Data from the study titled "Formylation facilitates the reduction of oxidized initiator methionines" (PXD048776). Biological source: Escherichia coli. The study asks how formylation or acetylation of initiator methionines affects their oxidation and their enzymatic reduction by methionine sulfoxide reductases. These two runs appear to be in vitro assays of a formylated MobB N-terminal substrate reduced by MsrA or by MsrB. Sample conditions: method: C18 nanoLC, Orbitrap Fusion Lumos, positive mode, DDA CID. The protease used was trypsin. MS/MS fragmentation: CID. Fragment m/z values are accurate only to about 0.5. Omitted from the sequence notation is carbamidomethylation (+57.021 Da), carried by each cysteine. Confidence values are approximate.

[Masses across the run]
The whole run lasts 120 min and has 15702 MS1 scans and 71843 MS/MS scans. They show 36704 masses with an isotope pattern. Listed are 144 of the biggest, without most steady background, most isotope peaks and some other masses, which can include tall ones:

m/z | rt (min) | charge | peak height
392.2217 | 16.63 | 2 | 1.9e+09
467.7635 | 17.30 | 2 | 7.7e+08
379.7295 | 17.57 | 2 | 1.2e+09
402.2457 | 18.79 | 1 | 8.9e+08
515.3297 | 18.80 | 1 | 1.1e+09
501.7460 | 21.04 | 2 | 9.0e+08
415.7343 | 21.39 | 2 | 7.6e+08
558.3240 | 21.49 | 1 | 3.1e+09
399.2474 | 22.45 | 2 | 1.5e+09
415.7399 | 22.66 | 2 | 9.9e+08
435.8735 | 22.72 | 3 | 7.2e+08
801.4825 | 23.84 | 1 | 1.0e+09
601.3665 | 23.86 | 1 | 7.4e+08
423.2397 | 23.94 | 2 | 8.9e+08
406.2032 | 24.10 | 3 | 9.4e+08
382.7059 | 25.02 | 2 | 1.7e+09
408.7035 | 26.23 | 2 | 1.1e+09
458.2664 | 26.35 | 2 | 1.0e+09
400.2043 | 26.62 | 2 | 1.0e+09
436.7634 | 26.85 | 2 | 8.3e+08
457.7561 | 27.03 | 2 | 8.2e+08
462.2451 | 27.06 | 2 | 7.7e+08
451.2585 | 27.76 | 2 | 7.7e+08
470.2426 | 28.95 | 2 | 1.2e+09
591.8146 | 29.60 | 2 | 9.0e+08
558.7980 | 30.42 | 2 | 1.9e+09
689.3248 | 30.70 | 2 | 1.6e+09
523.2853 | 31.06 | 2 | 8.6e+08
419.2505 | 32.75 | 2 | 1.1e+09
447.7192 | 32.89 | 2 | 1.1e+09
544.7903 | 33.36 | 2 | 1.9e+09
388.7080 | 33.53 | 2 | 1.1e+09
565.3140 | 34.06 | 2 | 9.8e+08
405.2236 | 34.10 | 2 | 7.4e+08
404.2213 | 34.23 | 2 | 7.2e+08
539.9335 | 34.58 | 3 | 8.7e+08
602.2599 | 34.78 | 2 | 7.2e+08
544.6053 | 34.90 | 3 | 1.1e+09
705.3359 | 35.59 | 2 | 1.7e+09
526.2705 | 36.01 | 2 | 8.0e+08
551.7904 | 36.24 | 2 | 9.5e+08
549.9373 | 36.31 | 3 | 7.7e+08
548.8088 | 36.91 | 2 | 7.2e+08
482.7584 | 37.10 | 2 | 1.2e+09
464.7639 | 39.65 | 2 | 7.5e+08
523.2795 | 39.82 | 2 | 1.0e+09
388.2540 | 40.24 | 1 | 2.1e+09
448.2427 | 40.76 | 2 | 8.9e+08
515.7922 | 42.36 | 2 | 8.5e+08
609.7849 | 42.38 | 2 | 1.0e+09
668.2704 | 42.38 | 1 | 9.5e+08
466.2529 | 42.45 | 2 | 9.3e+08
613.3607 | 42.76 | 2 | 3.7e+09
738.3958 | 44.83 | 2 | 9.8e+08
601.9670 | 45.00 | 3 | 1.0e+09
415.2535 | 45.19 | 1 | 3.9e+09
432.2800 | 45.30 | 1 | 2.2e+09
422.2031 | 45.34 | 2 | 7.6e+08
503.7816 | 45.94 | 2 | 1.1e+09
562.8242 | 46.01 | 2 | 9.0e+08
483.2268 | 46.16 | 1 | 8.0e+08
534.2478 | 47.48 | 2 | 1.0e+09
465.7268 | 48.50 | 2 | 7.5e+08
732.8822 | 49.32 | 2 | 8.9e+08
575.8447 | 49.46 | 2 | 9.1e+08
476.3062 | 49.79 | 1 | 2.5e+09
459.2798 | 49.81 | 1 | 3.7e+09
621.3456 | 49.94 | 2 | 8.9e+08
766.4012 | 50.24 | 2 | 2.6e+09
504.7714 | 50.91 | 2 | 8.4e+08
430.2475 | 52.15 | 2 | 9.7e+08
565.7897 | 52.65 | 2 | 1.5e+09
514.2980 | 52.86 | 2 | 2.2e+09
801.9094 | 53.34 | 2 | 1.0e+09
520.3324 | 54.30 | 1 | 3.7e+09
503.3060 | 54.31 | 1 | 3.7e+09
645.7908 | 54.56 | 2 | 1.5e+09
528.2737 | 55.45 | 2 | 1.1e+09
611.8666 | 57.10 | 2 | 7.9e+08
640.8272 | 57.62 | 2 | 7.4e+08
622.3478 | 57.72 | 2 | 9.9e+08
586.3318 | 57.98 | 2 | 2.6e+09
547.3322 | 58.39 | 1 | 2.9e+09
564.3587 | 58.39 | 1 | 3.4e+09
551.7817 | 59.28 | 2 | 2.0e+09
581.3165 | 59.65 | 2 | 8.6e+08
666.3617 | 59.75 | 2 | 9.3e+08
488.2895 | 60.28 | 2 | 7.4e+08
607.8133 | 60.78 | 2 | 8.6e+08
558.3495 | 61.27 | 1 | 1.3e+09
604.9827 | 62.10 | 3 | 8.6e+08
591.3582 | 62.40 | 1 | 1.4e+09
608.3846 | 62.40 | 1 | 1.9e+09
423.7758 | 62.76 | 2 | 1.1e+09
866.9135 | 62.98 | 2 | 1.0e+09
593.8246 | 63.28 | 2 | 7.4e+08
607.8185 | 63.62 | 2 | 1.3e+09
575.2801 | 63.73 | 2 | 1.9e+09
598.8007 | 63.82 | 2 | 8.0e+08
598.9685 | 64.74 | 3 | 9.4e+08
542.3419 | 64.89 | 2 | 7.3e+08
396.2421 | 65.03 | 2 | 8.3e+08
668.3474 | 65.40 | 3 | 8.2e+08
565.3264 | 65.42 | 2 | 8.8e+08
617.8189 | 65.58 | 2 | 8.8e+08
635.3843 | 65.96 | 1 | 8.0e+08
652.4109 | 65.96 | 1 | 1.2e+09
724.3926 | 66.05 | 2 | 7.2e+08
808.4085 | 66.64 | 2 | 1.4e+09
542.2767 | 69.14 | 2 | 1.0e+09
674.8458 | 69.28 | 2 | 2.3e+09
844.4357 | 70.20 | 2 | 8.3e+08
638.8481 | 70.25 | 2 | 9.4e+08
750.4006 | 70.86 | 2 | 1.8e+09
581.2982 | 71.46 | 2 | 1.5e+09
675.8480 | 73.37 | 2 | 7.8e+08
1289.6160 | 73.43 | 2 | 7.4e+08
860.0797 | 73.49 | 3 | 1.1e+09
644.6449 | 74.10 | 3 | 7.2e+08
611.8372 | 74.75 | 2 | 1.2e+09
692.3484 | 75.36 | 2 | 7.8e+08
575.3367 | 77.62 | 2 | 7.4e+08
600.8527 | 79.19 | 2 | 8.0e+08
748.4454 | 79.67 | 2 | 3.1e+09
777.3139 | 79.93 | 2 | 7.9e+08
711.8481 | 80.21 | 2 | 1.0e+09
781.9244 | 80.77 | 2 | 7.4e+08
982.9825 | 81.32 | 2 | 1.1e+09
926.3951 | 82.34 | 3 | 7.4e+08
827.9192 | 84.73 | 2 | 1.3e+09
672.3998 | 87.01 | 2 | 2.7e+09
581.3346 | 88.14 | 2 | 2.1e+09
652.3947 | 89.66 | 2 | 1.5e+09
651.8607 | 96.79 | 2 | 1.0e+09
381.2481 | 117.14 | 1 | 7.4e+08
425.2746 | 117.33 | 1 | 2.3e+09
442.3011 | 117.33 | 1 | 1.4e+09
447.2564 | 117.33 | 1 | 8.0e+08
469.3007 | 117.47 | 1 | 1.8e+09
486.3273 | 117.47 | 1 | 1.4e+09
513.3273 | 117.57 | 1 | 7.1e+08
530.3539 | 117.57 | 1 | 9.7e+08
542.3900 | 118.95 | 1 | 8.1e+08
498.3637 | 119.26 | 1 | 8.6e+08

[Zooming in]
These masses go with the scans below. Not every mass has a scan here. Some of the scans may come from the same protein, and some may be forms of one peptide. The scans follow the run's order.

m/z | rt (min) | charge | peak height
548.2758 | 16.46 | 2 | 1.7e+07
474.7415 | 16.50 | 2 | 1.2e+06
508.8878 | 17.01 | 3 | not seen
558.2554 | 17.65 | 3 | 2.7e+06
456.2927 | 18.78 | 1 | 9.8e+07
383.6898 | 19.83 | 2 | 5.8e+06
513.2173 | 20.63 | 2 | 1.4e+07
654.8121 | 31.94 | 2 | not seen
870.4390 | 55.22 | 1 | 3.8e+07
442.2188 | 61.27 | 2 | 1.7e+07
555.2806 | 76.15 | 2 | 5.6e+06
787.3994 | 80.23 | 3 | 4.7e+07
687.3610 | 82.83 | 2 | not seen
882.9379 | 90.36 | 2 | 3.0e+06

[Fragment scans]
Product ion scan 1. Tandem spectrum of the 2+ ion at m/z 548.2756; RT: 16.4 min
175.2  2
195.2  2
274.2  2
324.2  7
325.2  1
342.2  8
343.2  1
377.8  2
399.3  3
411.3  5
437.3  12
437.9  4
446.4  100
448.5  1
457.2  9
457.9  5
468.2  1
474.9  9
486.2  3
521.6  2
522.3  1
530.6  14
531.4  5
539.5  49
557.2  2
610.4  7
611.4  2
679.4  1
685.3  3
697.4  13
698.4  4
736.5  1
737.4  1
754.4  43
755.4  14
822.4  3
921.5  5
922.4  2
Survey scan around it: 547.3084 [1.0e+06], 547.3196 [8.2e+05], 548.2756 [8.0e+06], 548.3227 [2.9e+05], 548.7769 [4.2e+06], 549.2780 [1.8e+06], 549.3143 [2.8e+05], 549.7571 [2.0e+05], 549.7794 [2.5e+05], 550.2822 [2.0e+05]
Annotation:
* 175.2 = y1
* 274.2 = y2
* 411.3 = y3
* 610.4 = y5
* 697.4 = y6
* 754.4 = y7
* 377.8 = y7(2+)
* 446.4 = y8(2+)
* 474.9 = y9(2+)
* 342.2 = b3
* 399.3 = b4
* 486.2 = b5
* 557.2 = b6
* 685.3 = b7
* 822.4 = b8
* 921.5 = b9
* 679.4 = y6-H2O
* 736.5 = y7-H2O
* 437.3 = y8-H2O(2+)
* 324.2 = b3-H2O
* 468.2 = b5-H2O
* 539.5 = parent-H2O(2+)
* 611.4 = y5 iso1
* 698.4 = y6 iso1
* 755.4 = y7 iso1
* 922.4 = b9 iso1
Matches:
1. FGHGSAQHVR (confidence 99%)

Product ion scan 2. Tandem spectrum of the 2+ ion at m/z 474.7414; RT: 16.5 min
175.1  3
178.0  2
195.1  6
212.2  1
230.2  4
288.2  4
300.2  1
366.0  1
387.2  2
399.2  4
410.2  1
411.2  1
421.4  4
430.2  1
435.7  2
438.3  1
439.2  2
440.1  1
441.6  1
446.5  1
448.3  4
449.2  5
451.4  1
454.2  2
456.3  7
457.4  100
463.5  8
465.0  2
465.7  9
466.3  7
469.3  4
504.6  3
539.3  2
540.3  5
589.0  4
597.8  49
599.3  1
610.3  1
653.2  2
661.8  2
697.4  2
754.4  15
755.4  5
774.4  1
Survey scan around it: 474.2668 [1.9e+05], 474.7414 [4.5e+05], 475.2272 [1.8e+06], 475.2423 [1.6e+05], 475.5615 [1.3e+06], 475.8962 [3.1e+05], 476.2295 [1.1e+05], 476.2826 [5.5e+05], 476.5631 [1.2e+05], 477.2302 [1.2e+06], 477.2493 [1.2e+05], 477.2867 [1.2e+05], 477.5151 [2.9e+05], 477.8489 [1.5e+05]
Against scan 1, this peptide measures about 147.07 Da lighter. Recurring here: that scan's y1, y6 and y7. Moved by the same mass: scan 1's b3 to 195.1 (b2 here).
Annotation:
* 175.1 = y1
* 697.4 = y6
* 754.4 = y7
* 195.1 = b2
* 465.7 = parent-H2O(2+)
* 755.4 = y7 iso1
Matches:
1. GHGSAQHVR (confidence 90%)

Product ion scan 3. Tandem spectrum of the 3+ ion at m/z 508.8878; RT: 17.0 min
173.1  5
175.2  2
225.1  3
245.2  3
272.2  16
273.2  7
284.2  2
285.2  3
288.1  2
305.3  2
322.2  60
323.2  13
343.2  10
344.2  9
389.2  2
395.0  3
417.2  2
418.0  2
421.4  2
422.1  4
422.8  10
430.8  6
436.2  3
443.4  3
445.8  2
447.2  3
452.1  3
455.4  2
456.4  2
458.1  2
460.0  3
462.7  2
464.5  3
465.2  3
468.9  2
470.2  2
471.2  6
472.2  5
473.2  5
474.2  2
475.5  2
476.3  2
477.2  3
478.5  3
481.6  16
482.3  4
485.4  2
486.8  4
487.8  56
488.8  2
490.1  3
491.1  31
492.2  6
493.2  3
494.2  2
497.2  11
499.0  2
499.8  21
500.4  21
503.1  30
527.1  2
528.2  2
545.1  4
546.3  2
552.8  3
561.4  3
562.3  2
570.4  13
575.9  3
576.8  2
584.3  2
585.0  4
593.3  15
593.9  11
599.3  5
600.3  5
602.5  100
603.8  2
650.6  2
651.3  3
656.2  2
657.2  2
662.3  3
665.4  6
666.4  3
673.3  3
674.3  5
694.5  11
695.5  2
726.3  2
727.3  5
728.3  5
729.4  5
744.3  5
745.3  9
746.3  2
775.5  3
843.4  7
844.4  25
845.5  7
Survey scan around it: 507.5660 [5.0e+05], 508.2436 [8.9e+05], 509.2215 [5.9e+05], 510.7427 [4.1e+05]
Annotation:
* 175.2 = y1
* 322.2 = y2
* 665.4 = y5
* 694.5 = y12(2+)
* 225.1 = b2
* 500.4 = b4
* 745.3 = b7
* 487.8 = b9(2+)
* 602.5 = b11(2+)
* 593.3 = b11-H2O(2+)
* 503.1 = parent-H2O(3+)
* 666.4 = y5 iso1
* 746.3 = b7 iso1
Matches:
1. HSM(+15.99)KASSDNNDFR (confidence 99%)

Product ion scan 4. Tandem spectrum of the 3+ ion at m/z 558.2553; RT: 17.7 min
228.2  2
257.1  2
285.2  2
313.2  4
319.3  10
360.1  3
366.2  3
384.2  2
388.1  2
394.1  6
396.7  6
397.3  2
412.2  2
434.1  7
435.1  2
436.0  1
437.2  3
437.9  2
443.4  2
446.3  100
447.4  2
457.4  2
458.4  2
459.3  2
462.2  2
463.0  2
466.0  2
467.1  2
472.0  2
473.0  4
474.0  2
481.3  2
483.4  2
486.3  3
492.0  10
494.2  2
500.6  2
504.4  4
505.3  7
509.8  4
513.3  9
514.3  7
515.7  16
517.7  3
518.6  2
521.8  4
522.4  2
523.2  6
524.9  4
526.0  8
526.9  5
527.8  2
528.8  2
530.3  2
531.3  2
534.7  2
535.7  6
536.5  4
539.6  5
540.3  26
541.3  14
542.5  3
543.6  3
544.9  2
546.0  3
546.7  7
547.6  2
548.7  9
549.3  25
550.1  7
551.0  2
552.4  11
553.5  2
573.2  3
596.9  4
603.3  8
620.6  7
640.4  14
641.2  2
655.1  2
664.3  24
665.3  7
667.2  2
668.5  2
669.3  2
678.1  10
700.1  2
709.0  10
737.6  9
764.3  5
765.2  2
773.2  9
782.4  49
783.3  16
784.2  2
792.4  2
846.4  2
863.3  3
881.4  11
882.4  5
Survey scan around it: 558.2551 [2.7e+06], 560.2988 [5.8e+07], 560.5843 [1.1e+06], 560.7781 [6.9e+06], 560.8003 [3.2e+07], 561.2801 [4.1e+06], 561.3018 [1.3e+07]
Annotation:
* 319.3 = y3
* 549.3 = y5
* 664.3 = y6
* 792.4 = y7
* 446.3 = y8(2+)
* 596.9 = y11(2+)
* 640.4 = y12(2+)
* 709.0 = y13(2+)
* 737.6 = y14(2+)
* 492.0 = y14(3+)
* 773.2 = y15(2+)
* 515.7 = y15(3+)
* 257.1 = b4
* 394.1 = b5
* 782.4 = b9
* 881.4 = b10
* 505.3 = b11(2+)
* 678.1 = b14(2+)
* 540.3 = a7
* 552.4 = parent-H2O(3+)
* 665.3 = y6 iso1
* 783.3 = b9 iso1
* 882.4 = b10 iso1
Matches:
1. GAAGHSSVDVKDDDGSR (confidence 99%)

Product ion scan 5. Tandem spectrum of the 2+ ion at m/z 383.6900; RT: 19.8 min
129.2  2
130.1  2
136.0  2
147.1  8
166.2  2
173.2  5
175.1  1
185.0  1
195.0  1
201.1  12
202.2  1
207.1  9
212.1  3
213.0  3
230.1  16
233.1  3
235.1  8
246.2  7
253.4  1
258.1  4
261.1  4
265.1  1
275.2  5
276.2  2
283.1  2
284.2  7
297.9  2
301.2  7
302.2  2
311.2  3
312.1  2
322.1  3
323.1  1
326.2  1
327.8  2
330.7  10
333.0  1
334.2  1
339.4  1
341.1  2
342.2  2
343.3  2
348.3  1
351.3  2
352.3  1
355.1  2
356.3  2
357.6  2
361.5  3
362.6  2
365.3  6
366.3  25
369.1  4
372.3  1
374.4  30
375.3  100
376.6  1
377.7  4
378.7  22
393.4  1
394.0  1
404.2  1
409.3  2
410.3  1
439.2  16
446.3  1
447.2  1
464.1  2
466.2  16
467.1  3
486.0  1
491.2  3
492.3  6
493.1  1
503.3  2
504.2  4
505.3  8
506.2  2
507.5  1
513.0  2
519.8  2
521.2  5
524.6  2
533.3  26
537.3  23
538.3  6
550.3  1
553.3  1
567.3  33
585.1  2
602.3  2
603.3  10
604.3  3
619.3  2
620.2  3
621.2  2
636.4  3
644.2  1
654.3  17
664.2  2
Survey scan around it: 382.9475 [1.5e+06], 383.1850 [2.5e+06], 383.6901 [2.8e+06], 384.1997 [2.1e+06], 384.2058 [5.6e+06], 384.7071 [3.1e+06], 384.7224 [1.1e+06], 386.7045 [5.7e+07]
Annotation:
* 147.1 = y1
* 246.2 = y2
* 409.3 = y3
* 466.2 = y4
* 537.3 = y5
* 230.1 = b2
* 301.2 = b3
* 521.2 = b5
* 620.2 = b6
* 212.1 = b2-H2O
* 213.0 = b2-NH3
* 284.2 = b3-NH3
* 341.1 = b4-NH3
* 503.3 = b5-H2O
* 504.2 = b5-NH3
* 603.3 = b6-NH3
* 136.0 = immonium Y
* 467.1 = y4 iso1
* 538.3 = y5 iso1
* 604.3 = b6-NH3 iso1
Matches:
1. DNAGYVK (confidence 99%)

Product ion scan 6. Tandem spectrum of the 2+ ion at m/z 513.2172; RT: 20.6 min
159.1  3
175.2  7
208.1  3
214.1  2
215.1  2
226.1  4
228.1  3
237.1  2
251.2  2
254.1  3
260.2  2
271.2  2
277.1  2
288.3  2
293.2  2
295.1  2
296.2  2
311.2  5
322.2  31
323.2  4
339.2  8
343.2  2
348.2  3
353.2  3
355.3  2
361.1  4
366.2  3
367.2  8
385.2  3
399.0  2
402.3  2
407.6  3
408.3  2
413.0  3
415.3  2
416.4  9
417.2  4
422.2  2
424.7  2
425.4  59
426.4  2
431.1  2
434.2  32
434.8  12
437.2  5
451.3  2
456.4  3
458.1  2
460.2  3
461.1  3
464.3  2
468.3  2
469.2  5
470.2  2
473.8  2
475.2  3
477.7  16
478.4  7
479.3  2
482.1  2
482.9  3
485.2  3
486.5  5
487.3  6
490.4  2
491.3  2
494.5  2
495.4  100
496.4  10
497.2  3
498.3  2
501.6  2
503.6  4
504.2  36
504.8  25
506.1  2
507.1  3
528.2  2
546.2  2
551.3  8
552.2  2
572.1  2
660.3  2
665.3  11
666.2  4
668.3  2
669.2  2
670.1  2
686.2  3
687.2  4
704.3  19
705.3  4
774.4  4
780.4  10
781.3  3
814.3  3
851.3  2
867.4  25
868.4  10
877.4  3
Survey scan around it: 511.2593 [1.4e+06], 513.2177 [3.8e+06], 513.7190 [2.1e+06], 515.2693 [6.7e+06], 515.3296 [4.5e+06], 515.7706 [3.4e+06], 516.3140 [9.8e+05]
Against scan 3, the neutral mass is about 499.22 Da lighter. Shared peaks include scan 3's y1, y2 and y5.
Annotation:
* 175.2 = y1
* 322.2 = y2
* 437.2 = y3
* 551.3 = y4
* 665.3 = y5
* 780.4 = y6
* 867.4 = y7
* 434.2 = y7(2+)
* 477.7 = y8(2+)
* 159.1 = b2
* 361.1 = b4
* 475.2 = b5
* 704.3 = b7
* 425.4 = y7-H2O(2+)
* 228.1 = b3-H2O
* 686.2 = b7-H2O
* 687.2 = b7-NH3
* 504.2 = parent-H2O(2+)
* 552.2 = y4 iso1
* 666.2 = y5 iso1
* 705.3 = b7 iso1
* 781.3 = y6 iso1
* 868.4 = y7 iso1
Matches:
1. ASSDNNDFR (confidence 99%)

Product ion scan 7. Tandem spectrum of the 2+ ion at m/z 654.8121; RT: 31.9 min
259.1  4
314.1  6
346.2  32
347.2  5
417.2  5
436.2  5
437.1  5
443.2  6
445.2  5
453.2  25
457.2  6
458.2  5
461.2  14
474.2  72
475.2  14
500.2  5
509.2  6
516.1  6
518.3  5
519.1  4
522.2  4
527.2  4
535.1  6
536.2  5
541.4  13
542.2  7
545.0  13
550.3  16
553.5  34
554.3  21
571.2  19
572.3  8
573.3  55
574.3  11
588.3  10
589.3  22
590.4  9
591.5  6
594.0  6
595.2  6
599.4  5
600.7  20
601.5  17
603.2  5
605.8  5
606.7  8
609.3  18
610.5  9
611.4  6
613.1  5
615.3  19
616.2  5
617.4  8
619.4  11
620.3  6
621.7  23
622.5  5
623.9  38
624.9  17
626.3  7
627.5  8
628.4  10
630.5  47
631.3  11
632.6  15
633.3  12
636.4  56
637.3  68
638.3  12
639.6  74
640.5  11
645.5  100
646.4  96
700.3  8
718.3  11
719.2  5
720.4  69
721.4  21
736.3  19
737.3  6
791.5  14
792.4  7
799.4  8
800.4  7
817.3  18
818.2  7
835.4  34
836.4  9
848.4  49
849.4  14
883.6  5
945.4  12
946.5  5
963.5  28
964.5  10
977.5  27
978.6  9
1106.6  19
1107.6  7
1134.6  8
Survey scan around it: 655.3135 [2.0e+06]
Annotation:
* 346.2 = y3
* 474.2 = y4
* 573.3 = y5
* 720.4 = y6
* 791.5 = y7
* 848.4 = y8
* 977.5 = y9
* 1106.6 = y10
* 461.2 = b4
* 518.3 = b5
* 589.3 = b6
* 736.3 = b7
* 835.4 = b8
* 963.5 = b9
* 1134.6 = b11
* 457.2 = y4-NH3
* 314.1 = b3-H2O
* 443.2 = b4-H2O
* 500.2 = b5-H2O
* 571.2 = b6-H2O
* 718.3 = b7-H2O
* 817.3 = b8-H2O
* 945.4 = b9-H2O
* 645.5 = parent-H2O(2+)
* 475.2 = y4 iso1
* 572.3 = b6-H2O iso1
* 574.3 = y5 iso1
* 590.4 = b6 iso1
* 719.2 = b7-H2O iso1
* 721.4 = y6 iso1
* 737.3 = b7 iso1
* 792.4 = y7 iso1
* 818.2 = b8-H2O iso1
* 836.4 = b8 iso1
* 849.4 = y8 iso1
* 964.5 = b9 iso1
* 978.6 = y9 iso1
* 1107.6 = y10 iso1
Matches:
1. TTEEGAFVQGNR (confidence 99%)

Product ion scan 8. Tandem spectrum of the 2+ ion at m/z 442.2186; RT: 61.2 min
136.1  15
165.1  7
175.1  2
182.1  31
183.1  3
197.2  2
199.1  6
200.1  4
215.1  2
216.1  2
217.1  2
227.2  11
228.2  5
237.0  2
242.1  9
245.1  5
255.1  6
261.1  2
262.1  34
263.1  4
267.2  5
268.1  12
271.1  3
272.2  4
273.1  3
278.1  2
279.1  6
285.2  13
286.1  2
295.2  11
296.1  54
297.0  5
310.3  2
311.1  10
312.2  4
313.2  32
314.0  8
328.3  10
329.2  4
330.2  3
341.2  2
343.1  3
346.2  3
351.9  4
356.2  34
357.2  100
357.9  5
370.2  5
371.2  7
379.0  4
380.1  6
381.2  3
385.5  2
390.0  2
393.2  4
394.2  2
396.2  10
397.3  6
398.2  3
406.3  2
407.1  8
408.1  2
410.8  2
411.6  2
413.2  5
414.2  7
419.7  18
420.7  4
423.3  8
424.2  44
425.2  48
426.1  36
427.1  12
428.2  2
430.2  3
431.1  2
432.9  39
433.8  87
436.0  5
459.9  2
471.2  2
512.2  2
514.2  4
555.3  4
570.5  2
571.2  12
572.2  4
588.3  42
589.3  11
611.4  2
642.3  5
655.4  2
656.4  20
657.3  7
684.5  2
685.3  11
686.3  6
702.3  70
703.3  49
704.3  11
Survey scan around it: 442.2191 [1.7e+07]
Annotation:
* 182.1 = y1
* 296.1 = y2
* 514.2 = y4
* 571.2 = y5
* 642.3 = y6
* 242.1 = b2
* 313.2 = b3
* 370.2 = b4
* 588.3 = b6
* 702.3 = b7
* 278.1 = y2-H2O
* 279.1 = y2-NH3
* 425.2 = y3-H2O
* 295.2 = b3-H2O
* 423.3 = b5-H2O
* 424.2 = b5-NH3
* 685.3 = b7-NH3
* 285.2 = a3
* 432.9 = parent-H2O(2+)
* 136.1 = immonium Y
* 572.2 = y5 iso1
* 589.3 = b6 iso1
* 686.3 = b7-NH3 iso1
Matches:
1. LQAGAFNY (confidence 98%)

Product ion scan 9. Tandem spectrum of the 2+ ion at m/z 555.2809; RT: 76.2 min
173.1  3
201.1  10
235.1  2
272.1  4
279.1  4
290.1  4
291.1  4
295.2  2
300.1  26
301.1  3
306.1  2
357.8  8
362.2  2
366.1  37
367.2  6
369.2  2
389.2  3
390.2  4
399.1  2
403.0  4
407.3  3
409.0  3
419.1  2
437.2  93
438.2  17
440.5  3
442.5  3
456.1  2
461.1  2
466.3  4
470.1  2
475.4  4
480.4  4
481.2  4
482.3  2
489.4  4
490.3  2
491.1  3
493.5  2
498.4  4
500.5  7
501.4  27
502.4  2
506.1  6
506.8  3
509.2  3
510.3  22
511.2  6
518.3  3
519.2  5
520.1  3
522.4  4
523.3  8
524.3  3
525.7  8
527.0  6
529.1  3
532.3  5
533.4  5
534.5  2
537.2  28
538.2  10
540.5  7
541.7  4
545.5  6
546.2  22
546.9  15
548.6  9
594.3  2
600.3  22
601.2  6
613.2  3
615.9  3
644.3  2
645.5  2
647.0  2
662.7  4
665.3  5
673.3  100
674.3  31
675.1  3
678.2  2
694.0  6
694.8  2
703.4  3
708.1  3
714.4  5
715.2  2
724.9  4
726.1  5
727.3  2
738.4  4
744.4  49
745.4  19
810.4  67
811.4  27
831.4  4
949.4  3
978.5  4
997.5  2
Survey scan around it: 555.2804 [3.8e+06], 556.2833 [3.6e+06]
Annotation:
* 279.1 = y2
* 366.1 = y3
* 437.2 = y4
* 600.3 = y5
* 810.4 = y7
* 201.1 = b2
* 300.1 = b3
* 510.3 = b5
* 673.3 = b6
* 744.4 = b7
* 831.4 = b8
* 978.5 = b9
* 173.1 = a2
* 272.1 = a3
* 369.2 = a4
* 546.2 = parent-H2O(2+)
* 367.2 = y3 iso1
* 438.2 = y4 iso1
* 511.2 = b5 iso1
* 601.2 = y5 iso1
* 674.3 = b6 iso1
* 745.4 = b7 iso1
* 811.4 = y7 iso1
Matches:
1. AEVPLYASM(+15.99)L (confidence 99%)

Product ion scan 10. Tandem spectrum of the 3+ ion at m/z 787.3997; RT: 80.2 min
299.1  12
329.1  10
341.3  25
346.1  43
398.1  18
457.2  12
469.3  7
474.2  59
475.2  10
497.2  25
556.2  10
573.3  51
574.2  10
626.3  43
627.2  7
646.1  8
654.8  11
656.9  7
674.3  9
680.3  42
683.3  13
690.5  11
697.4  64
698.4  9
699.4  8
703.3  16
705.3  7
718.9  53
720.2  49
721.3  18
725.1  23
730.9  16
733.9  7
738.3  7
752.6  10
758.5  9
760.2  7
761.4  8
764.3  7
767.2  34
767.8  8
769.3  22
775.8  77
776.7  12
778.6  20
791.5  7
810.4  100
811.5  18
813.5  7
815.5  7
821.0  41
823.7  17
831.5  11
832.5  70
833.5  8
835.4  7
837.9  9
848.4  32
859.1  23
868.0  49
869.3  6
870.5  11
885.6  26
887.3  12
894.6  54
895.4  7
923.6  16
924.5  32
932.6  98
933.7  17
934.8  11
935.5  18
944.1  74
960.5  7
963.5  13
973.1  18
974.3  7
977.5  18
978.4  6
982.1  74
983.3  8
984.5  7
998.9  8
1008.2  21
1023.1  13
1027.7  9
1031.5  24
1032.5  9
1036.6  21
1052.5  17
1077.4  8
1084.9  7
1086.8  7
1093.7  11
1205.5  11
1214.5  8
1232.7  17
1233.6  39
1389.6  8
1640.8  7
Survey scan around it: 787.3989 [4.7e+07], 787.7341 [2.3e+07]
Against scan 7, the neutral mass is about 1051.57 Da heavier. The peaks in common include scan 7's y3, y4, y5, y6, y7, y8 and y9. Moved by the same mass: scan 7's b6 to 1640.8 (b17 here).
Annotation:
* 346.1 = y3
* 474.2 = y4
* 573.3 = y5
* 720.2 = y6
* 791.5 = y7
* 848.4 = y8
* 977.5 = y9
* 654.8 = y12(2+)
* 690.5 = y13(2+)
* 718.9 = y14(2+)
* 775.8 = y15(2+)
* 832.5 = y16(2+)
* 868.0 = y17(2+)
* 932.6 = y18(2+)
* 982.1 = y19(2+)
* 1031.5 = y20(2+)
* 299.1 = b3
* 398.1 = b4
* 497.2 = b5
* 626.3 = b6
* 697.4 = b7
* 810.4 = b8
* 924.5 = b9
* 1052.5 = b11
* 1640.8 = b17
* 821.0 = b17(2+)
* 894.6 = b18(2+)
* 944.1 = b19(2+)
* 1008.2 = b20(2+)
* 1036.6 = b21(2+)
* 1093.7 = b22(2+)
* 329.1 = y3-NH3
* 457.2 = y4-NH3
* 556.2 = y5-NH3
* 703.3 = y6-NH3
* 960.5 = y9-NH3
* 680.3 = b7-NH3
* 963.5 = b10-H2O
* 683.3 = b14-H2O(2+)
* 885.6 = b18-H2O(2+)
* 998.9 = b20-H2O(2+)
* 1027.7 = b21-H2O(2+)
* 469.3 = a5
* 475.2 = y4 iso1
* 574.2 = y5 iso1
* 627.2 = b6 iso1
* 698.4 = b7 iso1
* 721.3 = y6 iso1
* 811.5 = b8 iso1
* 978.4 = y9 iso1
Matches:
1. GIQVVEAINGATTEEGAFVQGNR (confidence 99%)

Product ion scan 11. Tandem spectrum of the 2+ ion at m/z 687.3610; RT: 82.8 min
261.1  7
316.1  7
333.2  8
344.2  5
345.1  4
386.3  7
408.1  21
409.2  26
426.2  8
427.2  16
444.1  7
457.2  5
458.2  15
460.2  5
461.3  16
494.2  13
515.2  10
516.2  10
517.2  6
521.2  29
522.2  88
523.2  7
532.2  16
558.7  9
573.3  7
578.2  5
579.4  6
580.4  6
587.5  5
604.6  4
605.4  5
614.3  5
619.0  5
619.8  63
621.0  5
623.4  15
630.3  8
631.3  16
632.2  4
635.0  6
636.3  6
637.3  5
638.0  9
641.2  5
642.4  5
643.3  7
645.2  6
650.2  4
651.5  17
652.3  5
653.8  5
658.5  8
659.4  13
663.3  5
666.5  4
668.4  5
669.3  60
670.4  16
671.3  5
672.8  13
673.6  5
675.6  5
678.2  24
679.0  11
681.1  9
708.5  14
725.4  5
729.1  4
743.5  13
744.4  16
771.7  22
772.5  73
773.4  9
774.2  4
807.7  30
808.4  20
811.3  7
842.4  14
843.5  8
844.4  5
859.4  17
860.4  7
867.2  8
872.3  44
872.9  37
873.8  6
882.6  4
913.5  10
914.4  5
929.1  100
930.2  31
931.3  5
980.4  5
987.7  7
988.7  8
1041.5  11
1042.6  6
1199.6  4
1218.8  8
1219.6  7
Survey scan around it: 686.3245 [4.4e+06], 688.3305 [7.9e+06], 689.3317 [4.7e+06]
Annotation:
* 333.2 = y3
* 461.3 = y4
* 532.2 = y5
* 631.3 = y6
* 744.4 = y7
* 859.4 = y8
* 558.7 = y10(2+)
* 515.2 = b5
* 630.3 = b6
* 743.5 = b7
* 842.4 = b8
* 913.5 = b9
* 1041.5 = b10
* 1199.6 = b12
* 614.3 = y6-NH3
* 426.2 = b4-H2O
* 725.4 = b7-H2O
* 678.2 = parent-H2O(2+)
* 632.2 = y6 iso1
* 843.5 = b8 iso1
* 860.4 = y8 iso1
* 914.4 = b9 iso1
* 1042.6 = b10 iso1
Matches:
1. SGLWADIVAQGTR (confidence 99%)

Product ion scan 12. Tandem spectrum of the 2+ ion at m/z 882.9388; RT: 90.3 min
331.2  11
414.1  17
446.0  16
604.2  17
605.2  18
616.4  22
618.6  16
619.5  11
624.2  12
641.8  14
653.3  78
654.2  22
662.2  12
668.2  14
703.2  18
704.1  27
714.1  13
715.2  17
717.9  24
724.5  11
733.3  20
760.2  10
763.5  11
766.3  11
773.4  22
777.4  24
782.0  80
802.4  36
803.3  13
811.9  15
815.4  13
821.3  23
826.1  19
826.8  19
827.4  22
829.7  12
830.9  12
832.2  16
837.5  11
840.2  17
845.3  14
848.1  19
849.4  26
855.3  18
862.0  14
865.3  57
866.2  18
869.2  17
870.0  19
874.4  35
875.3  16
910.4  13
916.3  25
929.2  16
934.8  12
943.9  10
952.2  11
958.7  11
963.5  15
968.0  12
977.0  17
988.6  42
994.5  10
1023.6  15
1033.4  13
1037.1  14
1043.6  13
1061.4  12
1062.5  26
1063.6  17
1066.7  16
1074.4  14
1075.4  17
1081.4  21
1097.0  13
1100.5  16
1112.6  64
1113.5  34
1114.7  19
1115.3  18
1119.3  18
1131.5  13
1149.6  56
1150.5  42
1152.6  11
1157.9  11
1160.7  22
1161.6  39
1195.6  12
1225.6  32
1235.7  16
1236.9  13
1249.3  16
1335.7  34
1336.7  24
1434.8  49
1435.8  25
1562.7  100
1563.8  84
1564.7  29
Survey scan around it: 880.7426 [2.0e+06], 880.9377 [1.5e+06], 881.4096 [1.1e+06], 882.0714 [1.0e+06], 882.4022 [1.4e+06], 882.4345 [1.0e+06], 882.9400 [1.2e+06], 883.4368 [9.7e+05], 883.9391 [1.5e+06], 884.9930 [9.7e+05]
Annotation:
* 331.2 = y3
* 616.4 = y5
* 802.4 = y6
* 916.3 = y7
* 1112.6 = y9
* 1225.6 = y10
* 653.3 = b6
* 849.4 = b8
* 963.5 = b9
* 1149.6 = b10
* 1335.7 = b11
* 1434.8 = b12
* 1562.7 = b13
* 782.0 = b13(2+)
* 1131.5 = b10-H2O
* 874.4 = parent-H2O(2+)
* 654.2 = b6 iso1
* 803.3 = y6 iso1
* 1113.5 = y9 iso1
* 1150.5 = b10 iso1
* 1336.7 = b11 iso1
* 1435.8 = b12 iso1
* 1563.8 = b13 iso1
Matches:
1. HSVSELPVNWWVQPS (confidence 99%)

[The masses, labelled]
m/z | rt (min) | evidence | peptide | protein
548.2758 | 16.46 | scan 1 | FGHGSAQHVR | flu
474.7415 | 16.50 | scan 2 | GHGSAQHVR | flu
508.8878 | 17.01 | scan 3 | HSM(+15.99)KASSDNNDFR | flu
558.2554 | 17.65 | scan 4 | GAAGHSSVDVKDDDGSR | flu
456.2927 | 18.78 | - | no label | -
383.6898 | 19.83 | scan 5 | DNAGYVK | flu
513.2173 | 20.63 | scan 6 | ASSDNNDFR | flu
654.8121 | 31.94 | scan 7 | TTEEGAFVQGNR | flu
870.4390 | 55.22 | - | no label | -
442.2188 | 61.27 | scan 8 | LQAGAFNY | flu
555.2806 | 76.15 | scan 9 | AEVPLYASM(+15.99)L | flu
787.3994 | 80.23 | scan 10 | GIQVVEAINGATTEEGAFVQGNR | flu
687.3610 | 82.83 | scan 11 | SGLWADIVAQGTR | flu
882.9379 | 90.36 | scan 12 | HSVSELPVNWWVQPS | flu

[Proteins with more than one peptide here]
- Scans 1, 2, 3, 4, 5, 6, 7, 8, 9, 10, 11 and 12: 12 peptides of Antigen 43 (flu, P39180). These scans cover residues 658-688, 708-717, 798-814, 836-861, 903-919 and 948-962 of its 1039 residues.